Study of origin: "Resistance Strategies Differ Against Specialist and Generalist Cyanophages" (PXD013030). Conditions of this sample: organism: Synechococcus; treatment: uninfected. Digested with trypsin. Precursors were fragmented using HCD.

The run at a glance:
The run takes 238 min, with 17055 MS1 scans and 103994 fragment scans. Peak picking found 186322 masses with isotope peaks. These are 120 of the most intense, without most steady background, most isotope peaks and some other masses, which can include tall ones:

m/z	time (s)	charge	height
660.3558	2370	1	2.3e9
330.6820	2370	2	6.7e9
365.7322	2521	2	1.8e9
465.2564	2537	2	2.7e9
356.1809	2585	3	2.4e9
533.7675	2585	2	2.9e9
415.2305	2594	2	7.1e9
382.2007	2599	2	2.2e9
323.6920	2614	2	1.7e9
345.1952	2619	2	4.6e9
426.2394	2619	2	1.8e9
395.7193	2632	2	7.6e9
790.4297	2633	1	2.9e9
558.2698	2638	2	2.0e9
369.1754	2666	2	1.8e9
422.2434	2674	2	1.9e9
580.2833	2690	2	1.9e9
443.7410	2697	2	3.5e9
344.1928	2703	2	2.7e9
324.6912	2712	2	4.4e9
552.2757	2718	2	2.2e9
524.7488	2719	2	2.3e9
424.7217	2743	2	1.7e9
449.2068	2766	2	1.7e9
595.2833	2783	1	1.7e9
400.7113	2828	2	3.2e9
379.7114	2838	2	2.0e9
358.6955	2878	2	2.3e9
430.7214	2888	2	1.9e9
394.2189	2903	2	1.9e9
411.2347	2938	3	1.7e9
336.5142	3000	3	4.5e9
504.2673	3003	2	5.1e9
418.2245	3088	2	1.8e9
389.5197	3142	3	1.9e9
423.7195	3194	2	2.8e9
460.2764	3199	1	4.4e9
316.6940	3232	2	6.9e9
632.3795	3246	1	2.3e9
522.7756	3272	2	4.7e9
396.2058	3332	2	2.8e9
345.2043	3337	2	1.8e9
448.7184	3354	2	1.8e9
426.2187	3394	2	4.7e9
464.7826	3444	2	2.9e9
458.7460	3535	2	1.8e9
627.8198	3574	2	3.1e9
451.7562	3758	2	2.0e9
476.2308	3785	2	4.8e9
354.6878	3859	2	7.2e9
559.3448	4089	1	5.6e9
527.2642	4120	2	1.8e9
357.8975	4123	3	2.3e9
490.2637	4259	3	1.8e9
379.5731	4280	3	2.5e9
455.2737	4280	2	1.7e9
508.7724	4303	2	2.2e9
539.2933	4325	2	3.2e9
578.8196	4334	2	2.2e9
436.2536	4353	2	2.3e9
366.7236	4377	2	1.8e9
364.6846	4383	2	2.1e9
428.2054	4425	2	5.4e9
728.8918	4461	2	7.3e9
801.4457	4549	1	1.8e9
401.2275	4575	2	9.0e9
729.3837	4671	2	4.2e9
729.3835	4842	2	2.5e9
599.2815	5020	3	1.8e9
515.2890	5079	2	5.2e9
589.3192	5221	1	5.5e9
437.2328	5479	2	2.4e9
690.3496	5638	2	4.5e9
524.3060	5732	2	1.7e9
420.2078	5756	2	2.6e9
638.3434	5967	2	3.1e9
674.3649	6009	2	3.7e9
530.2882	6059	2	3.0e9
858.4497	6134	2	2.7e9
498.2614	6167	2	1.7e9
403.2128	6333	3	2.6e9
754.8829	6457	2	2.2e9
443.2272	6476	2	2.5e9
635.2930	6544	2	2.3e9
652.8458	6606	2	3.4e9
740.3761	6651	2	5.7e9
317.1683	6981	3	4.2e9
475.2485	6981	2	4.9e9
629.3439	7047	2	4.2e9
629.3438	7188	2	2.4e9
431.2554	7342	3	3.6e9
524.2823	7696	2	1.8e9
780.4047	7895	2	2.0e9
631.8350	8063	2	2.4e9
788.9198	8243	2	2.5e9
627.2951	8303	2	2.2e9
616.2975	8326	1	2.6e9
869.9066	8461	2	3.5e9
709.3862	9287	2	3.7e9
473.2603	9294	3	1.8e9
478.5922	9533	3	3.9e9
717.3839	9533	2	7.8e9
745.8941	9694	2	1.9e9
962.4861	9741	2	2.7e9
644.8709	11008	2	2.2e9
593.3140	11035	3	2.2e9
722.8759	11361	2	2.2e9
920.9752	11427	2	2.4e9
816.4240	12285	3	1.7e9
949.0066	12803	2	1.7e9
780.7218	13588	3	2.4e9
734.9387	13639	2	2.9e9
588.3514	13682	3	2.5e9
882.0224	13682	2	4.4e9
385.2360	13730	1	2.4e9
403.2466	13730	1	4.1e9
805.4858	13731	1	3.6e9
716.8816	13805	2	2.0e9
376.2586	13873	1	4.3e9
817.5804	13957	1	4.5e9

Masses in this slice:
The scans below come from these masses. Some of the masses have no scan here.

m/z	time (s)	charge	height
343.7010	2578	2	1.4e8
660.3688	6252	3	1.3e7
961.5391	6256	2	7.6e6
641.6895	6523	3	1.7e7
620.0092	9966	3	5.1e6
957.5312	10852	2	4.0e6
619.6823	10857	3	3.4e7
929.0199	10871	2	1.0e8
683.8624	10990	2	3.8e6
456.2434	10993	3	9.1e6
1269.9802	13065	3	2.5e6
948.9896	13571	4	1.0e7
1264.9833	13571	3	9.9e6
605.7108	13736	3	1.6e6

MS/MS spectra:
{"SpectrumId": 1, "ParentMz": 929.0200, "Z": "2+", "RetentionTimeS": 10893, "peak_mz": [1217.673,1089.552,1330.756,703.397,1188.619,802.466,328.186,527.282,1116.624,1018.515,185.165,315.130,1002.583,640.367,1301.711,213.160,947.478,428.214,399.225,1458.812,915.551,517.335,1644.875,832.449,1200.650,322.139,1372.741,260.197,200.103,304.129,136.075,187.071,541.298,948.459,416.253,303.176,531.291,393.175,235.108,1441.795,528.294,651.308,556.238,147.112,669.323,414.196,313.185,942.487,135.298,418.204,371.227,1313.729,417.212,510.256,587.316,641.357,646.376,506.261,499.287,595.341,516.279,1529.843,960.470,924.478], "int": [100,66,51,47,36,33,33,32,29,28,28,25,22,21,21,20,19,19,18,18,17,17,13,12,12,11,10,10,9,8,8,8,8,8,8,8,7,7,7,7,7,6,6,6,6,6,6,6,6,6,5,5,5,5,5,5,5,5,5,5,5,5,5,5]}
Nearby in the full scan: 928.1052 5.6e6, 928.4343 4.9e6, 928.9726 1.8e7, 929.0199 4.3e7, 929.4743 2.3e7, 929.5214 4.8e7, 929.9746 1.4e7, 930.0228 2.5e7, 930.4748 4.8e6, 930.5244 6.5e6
Peaks accounted for: 147.112 [y1+], 260.197 [y2+], 517.335 [y5+], 646.376 [y6+], 703.397 [y7+], 802.466 [y8+], 915.551 [y9+], 1002.583 [y10+], 1116.624 [y11+], 1217.673 [y12+], 1330.756 [y13+], 1458.812 [y14+], 1529.843 [y15+], 1644.875 [y16+], 213.160 [b2+], 328.186 [b3+], 399.225 [b4+], 527.282 [b5+], 640.367 [b6+], 942.487 [b9+], 1200.650 [y12-NH3+], 1313.729 [y13-NH3+], 1441.795 [y14-NH3+], 510.256 [b5-NH3+], 924.478 [b9-H2O+], 185.165 [a2+], 371.227 [a4+], 499.287 [a5+], 187.071 [int(DA)], 200.103 [int(AQ)], 313.185 [int(AQI)], 315.130 [int(DAQ)], 414.196 [int(VDAQ)], 428.214 [int(DAQI)]
First choice: LVDAQITNSIVGEGSILK (confident, 99%)
Another precursor seems to contribute: YASYALVAADSTILNER/2 at m/z 928.97, with 235.108 [b2+], 322.139 [b3+], 418.204 [y3+], 531.291 [y4+], 556.238 [b5+], 669.323 [b6+], 832.449 [y7+], 947.478 [y8+], 1018.515 [y9+], 1089.552 [y10+], 1188.619 [y11+], 1301.711 [y12+], 1372.741 [y13+]

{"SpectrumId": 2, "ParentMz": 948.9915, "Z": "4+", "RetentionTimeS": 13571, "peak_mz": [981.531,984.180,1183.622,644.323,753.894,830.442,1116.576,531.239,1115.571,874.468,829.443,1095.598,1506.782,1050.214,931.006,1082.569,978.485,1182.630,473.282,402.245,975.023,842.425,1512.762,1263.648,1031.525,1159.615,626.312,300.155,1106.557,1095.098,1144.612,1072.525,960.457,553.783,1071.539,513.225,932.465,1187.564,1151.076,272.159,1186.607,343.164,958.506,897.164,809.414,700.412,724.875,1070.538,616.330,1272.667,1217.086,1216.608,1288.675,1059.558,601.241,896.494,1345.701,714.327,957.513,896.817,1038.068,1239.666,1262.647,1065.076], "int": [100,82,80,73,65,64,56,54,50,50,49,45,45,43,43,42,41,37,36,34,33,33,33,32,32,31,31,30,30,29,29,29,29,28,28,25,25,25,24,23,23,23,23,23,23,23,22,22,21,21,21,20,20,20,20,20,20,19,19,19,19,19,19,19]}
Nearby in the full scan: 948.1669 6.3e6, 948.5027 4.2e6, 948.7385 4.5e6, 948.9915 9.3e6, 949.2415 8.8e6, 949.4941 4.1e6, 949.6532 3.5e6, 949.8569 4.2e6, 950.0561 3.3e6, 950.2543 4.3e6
Peaks accounted for: 932.465 [y8+], 1031.525 [y9+], 1144.612 [y10+], 1272.667 [y11+], 1506.782 [y13+], 753.894 [y13++], 874.468 [y15++], 931.006 [y16++], 981.531 [y17++], 1038.068 [y18++], 1095.098 [y19++], 1159.615 [y20++], 1345.701 [y24++], 984.180 [y26+++], 1050.214 [y28+++], 531.239 [b5+], 644.323 [b6+], 842.425 [b8+], 809.414 [y14-NH3++], 513.225 [b5-H2O+], 626.312 [b6-H2O+], 616.330 [a6+], 300.155 [int(VEA)], 1095.598 [y19++ isotope]
First choice: LSSQDIPTPYN[+0.9840]GSLENLTIIQPHQIVEAAQQMVR with an M+1 precursor (tentative, 50%) / LSSQDIPTPYNGSLENLTIIQPHQIVEAAQQMVR with an M+2 precursor (doubtful, 35%)

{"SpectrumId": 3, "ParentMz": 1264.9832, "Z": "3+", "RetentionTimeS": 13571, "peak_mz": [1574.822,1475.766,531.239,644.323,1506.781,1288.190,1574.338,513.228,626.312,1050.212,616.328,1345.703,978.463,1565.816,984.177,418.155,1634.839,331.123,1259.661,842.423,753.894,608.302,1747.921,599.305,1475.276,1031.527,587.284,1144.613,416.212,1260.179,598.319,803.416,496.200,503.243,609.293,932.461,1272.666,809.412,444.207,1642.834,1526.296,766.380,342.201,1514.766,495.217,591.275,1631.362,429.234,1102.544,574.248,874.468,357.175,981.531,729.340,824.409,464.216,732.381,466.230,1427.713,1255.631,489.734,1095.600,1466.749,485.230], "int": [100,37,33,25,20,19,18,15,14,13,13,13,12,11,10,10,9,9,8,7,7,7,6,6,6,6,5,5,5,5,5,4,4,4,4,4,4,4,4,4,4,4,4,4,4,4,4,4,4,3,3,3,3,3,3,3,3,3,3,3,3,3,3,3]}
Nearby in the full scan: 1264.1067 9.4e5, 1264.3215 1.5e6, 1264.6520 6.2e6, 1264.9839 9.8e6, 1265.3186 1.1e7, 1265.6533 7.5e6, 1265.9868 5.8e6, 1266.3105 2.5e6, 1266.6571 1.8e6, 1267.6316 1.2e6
Peaks accounted for: 732.381 [y6+], 803.416 [y7+], 932.461 [y8+], 1031.527 [y9+], 1144.613 [y10+], 1272.666 [y11+], 1506.781 [y13+], 753.894 [y13++], 1634.839 [y14+], 1747.921 [y15+], 874.468 [y15++], 981.531 [y17++], 1259.661 [y22++], 1288.190 [y23++], 1345.703 [y24++], 1475.766 [y26++], 416.212 [b4+], 531.239 [b5+], 644.323 [b6+], 842.423 [b8+], 1102.544 [b10+], 809.412 [y14-NH3++], 1466.749 [y26-H2O++], 513.228 [b5-H2O+], 626.312 [b6-H2O+], 824.409 [b8-H2O+], 503.243 [a5+], 616.328 [a6+], 331.123 [int(SQD)], 342.201 [int(IVE)], 357.175 [int(QDI)], 418.155 [int(SSQD)], 444.207 [int(SQDI)], 574.248 [int(PTPYN[+0.9840])]
First choice: LSSQDIPTPYN[+0.9840]GSLENLTIIQPHQIVEAAQQMVR with an M+1 precursor (fairly confident, 85%)

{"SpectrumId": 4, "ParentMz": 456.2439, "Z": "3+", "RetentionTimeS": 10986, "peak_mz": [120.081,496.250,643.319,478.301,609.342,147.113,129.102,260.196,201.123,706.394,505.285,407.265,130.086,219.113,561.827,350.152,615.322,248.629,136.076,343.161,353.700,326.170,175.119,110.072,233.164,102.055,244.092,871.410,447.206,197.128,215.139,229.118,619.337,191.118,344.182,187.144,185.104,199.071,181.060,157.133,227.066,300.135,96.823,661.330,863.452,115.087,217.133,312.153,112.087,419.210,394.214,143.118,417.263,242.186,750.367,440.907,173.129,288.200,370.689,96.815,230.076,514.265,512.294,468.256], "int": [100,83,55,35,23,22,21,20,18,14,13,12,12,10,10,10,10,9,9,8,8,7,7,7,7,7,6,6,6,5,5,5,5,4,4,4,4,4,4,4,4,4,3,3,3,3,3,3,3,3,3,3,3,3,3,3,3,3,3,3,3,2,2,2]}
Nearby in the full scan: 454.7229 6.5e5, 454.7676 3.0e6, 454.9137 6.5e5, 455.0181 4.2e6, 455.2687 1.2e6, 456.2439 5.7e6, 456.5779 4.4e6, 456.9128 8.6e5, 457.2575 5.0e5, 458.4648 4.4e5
Peaks accounted for: 147.113 [y1+], 260.196 [y2+], 407.265 [y3+], 478.301 [y4+], 609.342 [y5+], 706.394 [y6+], 353.700 [y6++], 505.285 [y8++], 561.827 [y9++], 619.337 [y10++], 514.265 [b4+], 661.330 [b5+], 129.102 [y1-H2O+], 130.086 [y1-NH3+], 242.186 [y2-H2O+], 227.066 [b2-H2O+], 496.250 [b4-H2O+], 248.629 [b4-H2O++], 643.319 [b5-H2O+], 370.689 [b6-H2O++], 871.410 [b7-H2O+], 102.055 [a1+], 191.118 [int(AF-CO)], 201.123 [int(DI-CO)], 219.113 [int(AF)], 229.118 [int(DI)], 300.135 [int(PMA)], 350.152 [int(MAF)], 417.263 [int(IRF)], 447.206 [int(FPMA)], 112.087 [Imm-R-NH3], 120.081 [Imm-F]
First choice: EDIRFPMAFIK (confident, 99%)

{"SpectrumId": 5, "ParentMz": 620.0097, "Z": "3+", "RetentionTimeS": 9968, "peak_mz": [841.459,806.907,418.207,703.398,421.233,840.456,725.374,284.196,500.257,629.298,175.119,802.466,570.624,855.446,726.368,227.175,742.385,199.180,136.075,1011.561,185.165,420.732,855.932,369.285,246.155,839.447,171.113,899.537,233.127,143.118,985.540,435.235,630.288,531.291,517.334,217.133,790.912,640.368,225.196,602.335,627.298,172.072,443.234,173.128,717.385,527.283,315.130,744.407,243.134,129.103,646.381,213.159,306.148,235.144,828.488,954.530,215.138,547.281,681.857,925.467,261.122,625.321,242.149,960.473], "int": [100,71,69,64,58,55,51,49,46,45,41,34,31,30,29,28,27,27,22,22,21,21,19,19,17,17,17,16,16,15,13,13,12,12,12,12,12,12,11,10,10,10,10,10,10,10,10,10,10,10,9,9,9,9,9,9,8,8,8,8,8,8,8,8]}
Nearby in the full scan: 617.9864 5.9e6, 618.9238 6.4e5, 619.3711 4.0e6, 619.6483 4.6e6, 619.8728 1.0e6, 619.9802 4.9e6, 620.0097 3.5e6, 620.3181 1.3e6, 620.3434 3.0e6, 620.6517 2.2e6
Compared with scan 1, the neutral mass is about 0.98 Da heavier. Recurring here: scan 1's b2+, b5+, b6+, y5+, y6+, y7+ and y8+.
Peaks accounted for: 517.334 [y5+], 646.381 [y6+], 703.398 [y7+], 802.466 [y8+], 213.159 [b2+], 527.283 [b5+], 640.368 [b6+], 129.103 [y1-H2O+], 925.467 [b9-H2O+], 185.165 [a2+]
First choice: LVDAQITN[+0.9840]SIVGEGSILK (leaning, 80%)

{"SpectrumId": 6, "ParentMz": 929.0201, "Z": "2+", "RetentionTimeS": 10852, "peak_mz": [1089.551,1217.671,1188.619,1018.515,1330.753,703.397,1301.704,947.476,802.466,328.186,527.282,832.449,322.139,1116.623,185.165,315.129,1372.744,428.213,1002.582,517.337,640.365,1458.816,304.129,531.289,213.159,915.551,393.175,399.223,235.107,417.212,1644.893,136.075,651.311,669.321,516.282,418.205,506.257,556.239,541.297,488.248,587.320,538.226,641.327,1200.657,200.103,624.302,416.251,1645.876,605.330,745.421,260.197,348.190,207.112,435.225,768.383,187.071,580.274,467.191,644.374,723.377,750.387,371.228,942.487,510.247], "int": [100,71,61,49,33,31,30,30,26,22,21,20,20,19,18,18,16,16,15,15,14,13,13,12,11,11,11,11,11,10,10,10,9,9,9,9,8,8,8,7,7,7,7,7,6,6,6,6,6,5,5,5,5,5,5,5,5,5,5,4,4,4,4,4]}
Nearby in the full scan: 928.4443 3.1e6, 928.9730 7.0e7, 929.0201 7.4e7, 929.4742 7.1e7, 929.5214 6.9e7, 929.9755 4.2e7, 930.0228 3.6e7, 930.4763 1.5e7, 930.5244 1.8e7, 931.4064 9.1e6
The same precursor as scan 1. Recurring here: scan 1's y7+, y8+, y9+, y10+, y11+, y12+, y13+ and y14+.
Peaks accounted for: 260.197 [y2+], 517.337 [y5+], 703.397 [y7+], 802.466 [y8+], 915.551 [y9+], 1002.582 [y10+], 1116.623 [y11+], 1217.671 [y12+], 1330.753 [y13+], 1458.816 [y14+], 213.159 [b2+], 328.186 [b3+], 399.223 [b4+], 527.282 [b5+], 640.365 [b6+], 942.487 [b9+], 185.165 [a2+], 371.228 [a4+], 315.129 [int(DAQ)], 428.213 [int(DAQI)]
First choice: LVDAQITNSIVGEGSILK (confident, 99%)
Another precursor seems to contribute: YASYALVAADSTILNER/2 at m/z 928.97, with 235.107 [b2+], 322.139 [b3+], 418.205 [y3+], 531.289 [y4+], 556.239 [b5+], 644.374 [y5+], 669.321 [b6+], 745.421 [y6+], 832.449 [y7+], 947.476 [y8+], 1018.515 [y9+], 1089.551 [y10+], 1188.619 [y11+], 1301.704 [y12+], 1372.744 [y13+]

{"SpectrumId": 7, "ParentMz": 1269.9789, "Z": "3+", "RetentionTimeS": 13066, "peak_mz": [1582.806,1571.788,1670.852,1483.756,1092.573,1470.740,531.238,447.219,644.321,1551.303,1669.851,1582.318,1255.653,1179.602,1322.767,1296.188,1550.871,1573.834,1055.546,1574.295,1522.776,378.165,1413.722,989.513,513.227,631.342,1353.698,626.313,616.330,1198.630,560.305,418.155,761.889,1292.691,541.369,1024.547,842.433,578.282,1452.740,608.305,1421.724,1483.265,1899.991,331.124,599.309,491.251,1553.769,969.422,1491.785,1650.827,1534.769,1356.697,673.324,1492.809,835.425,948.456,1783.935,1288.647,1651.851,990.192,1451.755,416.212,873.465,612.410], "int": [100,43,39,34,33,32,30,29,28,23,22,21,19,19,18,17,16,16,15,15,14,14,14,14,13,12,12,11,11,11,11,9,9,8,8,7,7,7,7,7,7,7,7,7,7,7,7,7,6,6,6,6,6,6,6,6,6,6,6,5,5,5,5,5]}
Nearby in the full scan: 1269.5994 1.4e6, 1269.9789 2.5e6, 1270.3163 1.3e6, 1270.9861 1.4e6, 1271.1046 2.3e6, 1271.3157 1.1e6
Peaks accounted for: 948.456 [y8+], 1288.647 [y11+], 1522.776 [y13+], 761.889 [y13++], 1650.827 [y14+], 989.513 [y17++], 1296.188 [y23++], 1353.698 [y24++], 1483.756 [y26++], 1582.806 [y28++], 416.212 [b4+], 531.238 [b5+], 644.321 [b6+], 842.433 [b8+], 873.465 [y15-H2O++], 1451.755 [y26-CH4SO++], 1574.295 [y28-NH3++], 513.227 [b5-H2O+], 626.313 [b6-H2O+], 1421.724 [b26-H2O++], 616.330 [a6+], 331.124 [int(SQD)], 418.155 [int(SSQD)]
First choice: LSSQDIPTPYN[+0.9840]GSLENLTIIQPHQIVEAAQQM[+15.9949]VR (fairly confident, 85%)

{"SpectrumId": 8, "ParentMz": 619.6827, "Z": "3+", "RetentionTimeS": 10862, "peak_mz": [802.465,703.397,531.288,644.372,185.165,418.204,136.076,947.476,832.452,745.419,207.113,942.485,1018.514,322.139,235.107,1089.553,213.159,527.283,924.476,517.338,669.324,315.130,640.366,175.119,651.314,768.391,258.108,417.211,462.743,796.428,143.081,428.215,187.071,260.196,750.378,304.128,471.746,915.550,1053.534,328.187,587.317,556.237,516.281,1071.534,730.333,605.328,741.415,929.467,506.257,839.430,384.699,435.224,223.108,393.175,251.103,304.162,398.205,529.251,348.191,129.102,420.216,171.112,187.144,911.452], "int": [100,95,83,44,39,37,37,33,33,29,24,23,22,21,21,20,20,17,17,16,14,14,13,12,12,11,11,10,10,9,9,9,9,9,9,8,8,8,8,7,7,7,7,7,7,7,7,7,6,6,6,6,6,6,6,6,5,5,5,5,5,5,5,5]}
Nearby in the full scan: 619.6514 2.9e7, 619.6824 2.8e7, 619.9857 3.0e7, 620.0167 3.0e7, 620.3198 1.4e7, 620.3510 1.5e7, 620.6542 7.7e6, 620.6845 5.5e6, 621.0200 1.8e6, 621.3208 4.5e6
The same neutral mass as scan 6, in a different charge state and at about the same time. The peaks in common include scan 6's b5+, b6+, b9+, y2+, y5+, y7+, y8+ and y9+.
Peaks accounted for: 260.196 [y2+], 187.144 [y3++], 517.338 [y5+], 703.397 [y7+], 802.465 [y8+], 915.550 [y9+], 213.159 [b2+], 328.187 [b3+], 527.283 [b5+], 640.366 [b6+], 741.415 [b7+], 942.485 [b9+], 129.102 [y1-H2O+], 924.476 [b9-H2O+], 185.165 [a2+], 315.130 [int(DAQ)], 428.215 [int(DAQI)]
First choice: LVDAQITNSIVGEGSILK (confident, 99%)
Another precursor seems to contribute: YASYALVAADSTILNER/3 at m/z 619.65, with 175.119 [y1+], 235.107 [b2+], 304.162 [y2+], 322.139 [b3+], 418.204 [y3+], 531.288 [y4+], 556.237 [b5+], 644.372 [y5+], 669.324 [b6+], 745.419 [y6+], 768.391 [b7+], 832.452 [y7+], 839.430 [b8+], 947.476 [y8+], 1018.514 [y9+], 1089.553 [y10+]

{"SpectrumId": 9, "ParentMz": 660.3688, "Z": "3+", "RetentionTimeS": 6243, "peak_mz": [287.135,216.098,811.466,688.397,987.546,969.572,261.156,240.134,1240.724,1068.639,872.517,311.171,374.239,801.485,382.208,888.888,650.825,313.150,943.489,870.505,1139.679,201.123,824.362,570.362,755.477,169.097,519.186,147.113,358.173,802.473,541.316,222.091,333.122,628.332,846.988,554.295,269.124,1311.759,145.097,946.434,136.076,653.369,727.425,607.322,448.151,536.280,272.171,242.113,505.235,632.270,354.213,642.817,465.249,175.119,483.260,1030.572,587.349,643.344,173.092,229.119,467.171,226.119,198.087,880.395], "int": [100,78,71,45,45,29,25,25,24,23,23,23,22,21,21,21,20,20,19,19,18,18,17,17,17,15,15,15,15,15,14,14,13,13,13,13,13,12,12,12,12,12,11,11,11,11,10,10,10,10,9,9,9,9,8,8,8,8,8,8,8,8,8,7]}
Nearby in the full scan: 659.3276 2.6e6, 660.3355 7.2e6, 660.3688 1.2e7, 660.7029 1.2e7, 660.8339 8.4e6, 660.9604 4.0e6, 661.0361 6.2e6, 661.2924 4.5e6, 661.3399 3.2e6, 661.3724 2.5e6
Peaks accounted for: 147.113 [y1+], 374.239 [y3+], 570.362 [y5+], 755.477 [y6+], 870.505 [y7+], 969.572 [y8+], 1068.639 [y9+], 1139.679 [y10+], 1240.724 [y11+], 1311.759 [y12+], 727.425 [y14++], 811.466 [y16++], 846.988 [y17++], 216.098 [b2+], 287.135 [b3+], 358.173 [b4+], 198.087 [b2-H2O+], 269.124 [b3-H2O+], 145.097 [int(AT-CO)], 169.097 [int(AP)], 173.092 [int(AT)], 240.134 [int(AAP)], 311.171 [int(AAPA)], 382.208 [int(PAAAA)]
First choice: TNAAPAAAATAVVDK[+57.0215]PVVQK (fairly confident, 90%)

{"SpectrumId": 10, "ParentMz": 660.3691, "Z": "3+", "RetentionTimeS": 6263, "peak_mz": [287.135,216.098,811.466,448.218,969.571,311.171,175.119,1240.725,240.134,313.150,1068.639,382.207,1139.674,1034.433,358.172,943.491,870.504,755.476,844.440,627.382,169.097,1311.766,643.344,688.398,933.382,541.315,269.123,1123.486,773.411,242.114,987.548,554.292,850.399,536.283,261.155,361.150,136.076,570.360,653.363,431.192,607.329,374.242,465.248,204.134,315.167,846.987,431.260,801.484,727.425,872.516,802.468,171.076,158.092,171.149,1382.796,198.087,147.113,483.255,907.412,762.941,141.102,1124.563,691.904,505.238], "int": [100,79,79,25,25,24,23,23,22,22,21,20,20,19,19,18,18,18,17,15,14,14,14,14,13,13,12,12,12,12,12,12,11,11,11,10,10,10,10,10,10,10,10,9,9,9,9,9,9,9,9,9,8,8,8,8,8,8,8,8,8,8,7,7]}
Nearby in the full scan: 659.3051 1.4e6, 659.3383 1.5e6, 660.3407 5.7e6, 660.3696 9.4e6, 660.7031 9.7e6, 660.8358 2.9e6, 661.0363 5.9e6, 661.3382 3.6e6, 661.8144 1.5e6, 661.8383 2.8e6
The same precursor as scan 9 and at about the same time. A modification may sit on another residue here, which would move the fragments between the two sites. The peaks in common include scan 9's y8+, y9+, y10+, y11+, y12+, y14++, y16++ and y17++.
Peaks accounted for: 204.134 [y1+], 431.260 [y3+], 627.382 [y5+], 755.476 [y6+], 870.504 [y7+], 969.571 [y8+], 1068.639 [y9+], 1139.674 [y10+], 1240.725 [y11+], 1311.766 [y12+], 1382.796 [y13+], 691.904 [y13++], 727.425 [y14++], 762.941 [y15++], 811.466 [y16++], 846.987 [y17++], 216.098 [b2+], 287.135 [b3+], 358.172 [b4+], 315.167 [y2-NH3+], 802.468 [y16-H2O++], 198.087 [b2-H2O+], 269.123 [b3-H2O+], 141.102 [int(AP-CO)], 169.097 [int(AP)], 240.134 [int(AAP)], 311.171 [int(AAPA)], 382.207 [int(PAAAA)], 483.255 [int(PAAAAT)]
First choice: TNAAPAAAATAVVDKPVVQK[+57.0215] (tentative, 55%) / TNAAPAAAATAVVDK[+57.0215]PVVQK (doubtful, 10%)

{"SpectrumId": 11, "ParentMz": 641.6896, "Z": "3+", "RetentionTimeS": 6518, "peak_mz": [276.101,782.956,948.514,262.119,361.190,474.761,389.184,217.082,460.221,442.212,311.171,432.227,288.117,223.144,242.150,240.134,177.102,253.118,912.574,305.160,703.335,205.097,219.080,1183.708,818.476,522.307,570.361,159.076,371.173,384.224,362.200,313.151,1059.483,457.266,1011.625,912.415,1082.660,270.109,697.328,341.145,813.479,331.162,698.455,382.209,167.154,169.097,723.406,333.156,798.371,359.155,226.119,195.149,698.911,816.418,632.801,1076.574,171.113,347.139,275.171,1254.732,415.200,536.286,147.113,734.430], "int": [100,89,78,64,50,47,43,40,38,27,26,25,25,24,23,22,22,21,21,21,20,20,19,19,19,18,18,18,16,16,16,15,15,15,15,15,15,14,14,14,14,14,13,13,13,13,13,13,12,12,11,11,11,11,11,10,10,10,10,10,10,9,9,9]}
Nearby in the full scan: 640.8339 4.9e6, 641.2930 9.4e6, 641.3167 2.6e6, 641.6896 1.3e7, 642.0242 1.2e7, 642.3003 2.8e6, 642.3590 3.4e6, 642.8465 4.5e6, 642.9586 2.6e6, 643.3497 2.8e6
Peaks accounted for: 147.113 [y1+], 275.171 [y2+], 570.361 [y5+], 698.455 [y6+], 813.479 [y7+], 1011.625 [y9+], 1082.660 [y10+], 1183.708 [y11+], 1254.732 [y12+], 698.911 [y14++], 734.430 [y15++], 782.956 [y16++], 818.476 [y17++], 217.082 [b2+], 288.117 [b3+], 359.155 [b4+], 270.109 [b3-H2O+], 341.145 [b4-H2O+], 331.162 [a4+], 240.134 [int(AAP)], 311.171 [int(AAPA)], 382.209 [int(PAAAA)]
First choice: TN[+0.9840]AAPAAAATAVVDKPVVQK (confident, 98%)

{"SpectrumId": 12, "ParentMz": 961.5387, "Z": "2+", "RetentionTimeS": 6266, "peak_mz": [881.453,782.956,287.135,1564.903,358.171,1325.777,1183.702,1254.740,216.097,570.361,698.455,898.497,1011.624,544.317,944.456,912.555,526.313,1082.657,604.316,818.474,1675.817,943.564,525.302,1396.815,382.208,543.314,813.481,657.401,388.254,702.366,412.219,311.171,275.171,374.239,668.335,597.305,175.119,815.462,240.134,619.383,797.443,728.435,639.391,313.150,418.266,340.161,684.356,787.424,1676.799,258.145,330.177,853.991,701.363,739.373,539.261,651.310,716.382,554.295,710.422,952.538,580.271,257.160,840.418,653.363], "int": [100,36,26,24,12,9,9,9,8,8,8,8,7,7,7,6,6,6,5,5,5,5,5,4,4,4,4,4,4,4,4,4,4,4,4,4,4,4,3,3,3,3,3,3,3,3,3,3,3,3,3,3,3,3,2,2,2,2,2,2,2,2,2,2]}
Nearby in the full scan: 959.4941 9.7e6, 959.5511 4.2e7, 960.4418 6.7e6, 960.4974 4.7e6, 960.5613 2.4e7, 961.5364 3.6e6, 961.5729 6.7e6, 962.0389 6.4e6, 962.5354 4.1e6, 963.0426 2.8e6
Against scan 9, this peptide measures about 57.02 Da lighter. The peaks in common include scan 9's b2+, b3+, b4+, y3+ and y5+. Moved by the same mass: scan 9's y6+ to 698.455, y7+ to 813.481, y8+ to 912.555, y9+ to 1011.624, y10+ to 1082.657.
Peaks accounted for: 275.171 [y2+], 374.239 [y3+], 570.361 [y5+], 698.455 [y6+], 813.481 [y7+], 912.555 [y8+], 1011.624 [y9+], 1082.657 [y10+], 1183.702 [y11+], 1254.740 [y12+], 1325.777 [y13+], 1396.815 [y14+], 1564.903 [y16+], 782.956 [y16++], 818.474 [y17++], 853.991 [y18++], 216.097 [b2+], 287.135 [b3+], 358.171 [b4+], 597.305 [b7+], 668.335 [b8+], 739.373 [b9+], 840.418 [b10+], 257.160 [y2-H2O+], 258.145 [y2-NH3+], 340.161 [b4-H2O+], 580.271 [b7-NH3+], 651.310 [b8-NH3+], 716.382 [b16-H2O++], 330.177 [a4+], 952.538 [p-H2O++], 240.134 [int(AAP)], 311.171 [int(AAPA)], 382.208 [int(PAAAA)]
First choice: TNAAPAAAATAVVDKPVVQK (confident, 99%)

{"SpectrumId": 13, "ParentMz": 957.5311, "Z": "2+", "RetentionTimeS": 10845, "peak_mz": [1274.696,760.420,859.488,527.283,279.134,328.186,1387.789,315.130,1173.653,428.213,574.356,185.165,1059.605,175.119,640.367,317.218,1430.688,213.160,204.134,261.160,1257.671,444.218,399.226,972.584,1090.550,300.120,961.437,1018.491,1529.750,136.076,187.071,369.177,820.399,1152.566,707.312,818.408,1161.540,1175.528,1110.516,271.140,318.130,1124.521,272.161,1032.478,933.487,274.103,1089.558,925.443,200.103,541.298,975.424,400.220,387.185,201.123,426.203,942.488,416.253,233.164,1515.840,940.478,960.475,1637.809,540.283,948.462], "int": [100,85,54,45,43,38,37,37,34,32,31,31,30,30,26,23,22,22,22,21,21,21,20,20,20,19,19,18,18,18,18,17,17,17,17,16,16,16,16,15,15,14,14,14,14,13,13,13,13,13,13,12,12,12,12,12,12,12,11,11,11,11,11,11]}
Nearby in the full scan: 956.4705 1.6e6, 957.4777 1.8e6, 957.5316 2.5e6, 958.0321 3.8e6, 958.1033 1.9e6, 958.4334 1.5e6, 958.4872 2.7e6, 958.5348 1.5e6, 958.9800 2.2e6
Peaks accounted for: none
First choice: unknown

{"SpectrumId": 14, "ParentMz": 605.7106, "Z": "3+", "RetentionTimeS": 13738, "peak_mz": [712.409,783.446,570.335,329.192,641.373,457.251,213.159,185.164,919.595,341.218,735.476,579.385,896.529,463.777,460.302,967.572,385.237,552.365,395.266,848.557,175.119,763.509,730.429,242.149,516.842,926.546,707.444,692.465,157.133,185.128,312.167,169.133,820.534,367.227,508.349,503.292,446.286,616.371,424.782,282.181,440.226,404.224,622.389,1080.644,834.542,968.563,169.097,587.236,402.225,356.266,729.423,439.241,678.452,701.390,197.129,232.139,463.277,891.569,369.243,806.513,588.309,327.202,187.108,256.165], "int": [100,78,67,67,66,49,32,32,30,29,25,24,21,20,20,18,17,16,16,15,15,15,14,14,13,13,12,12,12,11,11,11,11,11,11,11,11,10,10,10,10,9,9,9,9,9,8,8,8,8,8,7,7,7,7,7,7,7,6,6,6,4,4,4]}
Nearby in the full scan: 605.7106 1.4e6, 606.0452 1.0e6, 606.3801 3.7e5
Peaks accounted for: 175.119 [y1+], 232.139 [y2+], 329.192 [y3+], 457.251 [y4+], 570.335 [y5+], 641.373 [y6+], 712.409 [y7+], 783.446 [y8+], 896.529 [y9+], 967.572 [y10+], 1080.644 [y11+], 213.159 [b2+], 341.218 [b3+], 622.389 [b6+], 735.476 [b7+], 848.557 [b8+], 919.595 [b9+], 312.167 [y3-NH3+], 439.241 [y4-H2O+], 440.226 [y4-NH3+], 185.164 [a2+], 157.133 [int(AL-CO)], 169.097 [int(PA)], 185.128 [int(AL)], 242.149 [int(LQ)], 256.165 [int(AIA)], 282.181 [int(PAL)], 327.202 [int(AIAA)], 395.266 [int(PALL)], 508.349 [int(PALLL)], 579.385 [int(PALLLA)]
First choice: VLQPALLLAIAAALQPGR (confident, 99%)

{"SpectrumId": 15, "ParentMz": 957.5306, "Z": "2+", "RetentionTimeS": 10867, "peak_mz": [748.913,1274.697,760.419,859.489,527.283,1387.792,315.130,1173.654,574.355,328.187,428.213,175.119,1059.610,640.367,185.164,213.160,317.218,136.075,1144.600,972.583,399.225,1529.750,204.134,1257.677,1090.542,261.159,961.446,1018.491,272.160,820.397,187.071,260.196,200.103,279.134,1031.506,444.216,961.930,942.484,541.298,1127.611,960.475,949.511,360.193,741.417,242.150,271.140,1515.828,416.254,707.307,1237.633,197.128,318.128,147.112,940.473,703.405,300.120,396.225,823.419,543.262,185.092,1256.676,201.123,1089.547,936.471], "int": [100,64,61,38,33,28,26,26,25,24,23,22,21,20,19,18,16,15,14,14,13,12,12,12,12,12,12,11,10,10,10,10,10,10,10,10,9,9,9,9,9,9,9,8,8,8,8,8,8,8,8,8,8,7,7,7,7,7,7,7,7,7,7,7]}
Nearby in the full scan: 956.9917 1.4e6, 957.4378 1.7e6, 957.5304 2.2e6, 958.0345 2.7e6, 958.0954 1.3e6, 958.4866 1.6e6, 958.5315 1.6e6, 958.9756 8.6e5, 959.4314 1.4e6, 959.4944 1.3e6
Against scan 8, the neutral mass is about 57.02 Da heavier. Recurring here: scan 8's b2+, b3+, b5+, b6+, b7+ and b9+. Shifted by that mass: scan 8's y2+ to 317.218, y5+ to 574.355, y7+ to 760.419, y8+ to 859.489, y9+ to 972.583.
Peaks accounted for: 204.134 [y1+], 317.218 [y2+], 574.355 [y5+], 703.405 [y6+], 760.419 [y7+], 859.489 [y8+], 972.583 [y9+], 1059.610 [y10+], 1173.654 [y11+], 1274.697 [y12+], 1387.792 [y13+], 1515.828 [y14+], 213.160 [b2+], 328.187 [b3+], 399.225 [b4+], 527.283 [b5+], 640.367 [b6+], 741.417 [b7+], 942.484 [b9+], 1256.676 [y12-H2O+], 1257.677 [y12-NH3+], 185.164 [a2+], 187.071 [int(DA)], 200.103 [int(AQ)], 201.123 [int(SI)], 242.150 [int(QI)], 315.130 [int(DAQ)], 428.213 [int(DAQI)]
First choice: LVDAQITNSIVGEGSILK[+57.0215] (leaning, 70%)

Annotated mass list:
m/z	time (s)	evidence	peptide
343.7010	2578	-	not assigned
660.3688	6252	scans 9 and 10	TNAAPAAAATAVVDK[+57.0215]PVVQK
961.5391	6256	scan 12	TNAAPAAAATAVVDKPVVQK
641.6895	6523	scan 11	TN[+0.9840]AAPAAAATAVVDKPVVQK
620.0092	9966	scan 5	LVDAQITN[+0.9840]SIVGEGSILK (uncertain)
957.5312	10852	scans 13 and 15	LVDAQITNSIVGEGSILK[+57.0215] (uncertain)
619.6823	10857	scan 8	LVDAQITNSIVGEGSILK
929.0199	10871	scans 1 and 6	LVDAQITNSIVGEGSILK
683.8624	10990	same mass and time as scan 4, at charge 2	EDIRFPMAFIK
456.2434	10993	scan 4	EDIRFPMAFIK
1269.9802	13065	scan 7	LSSQDIPTPYN[+0.9840]GSLENLTIIQPHQIVEAAQQM[+15.9949]VR
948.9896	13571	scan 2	LSSQDIPTPYN[+0.9840]GSLENLTIIQPHQIVEAAQQMVR with an M+1 precursor (uncertain)
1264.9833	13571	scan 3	LSSQDIPTPYN[+0.9840]GSLENLTIIQPHQIVEAAQQMVR with an M+1 precursor
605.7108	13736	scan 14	VLQPALLLAIAAALQPGR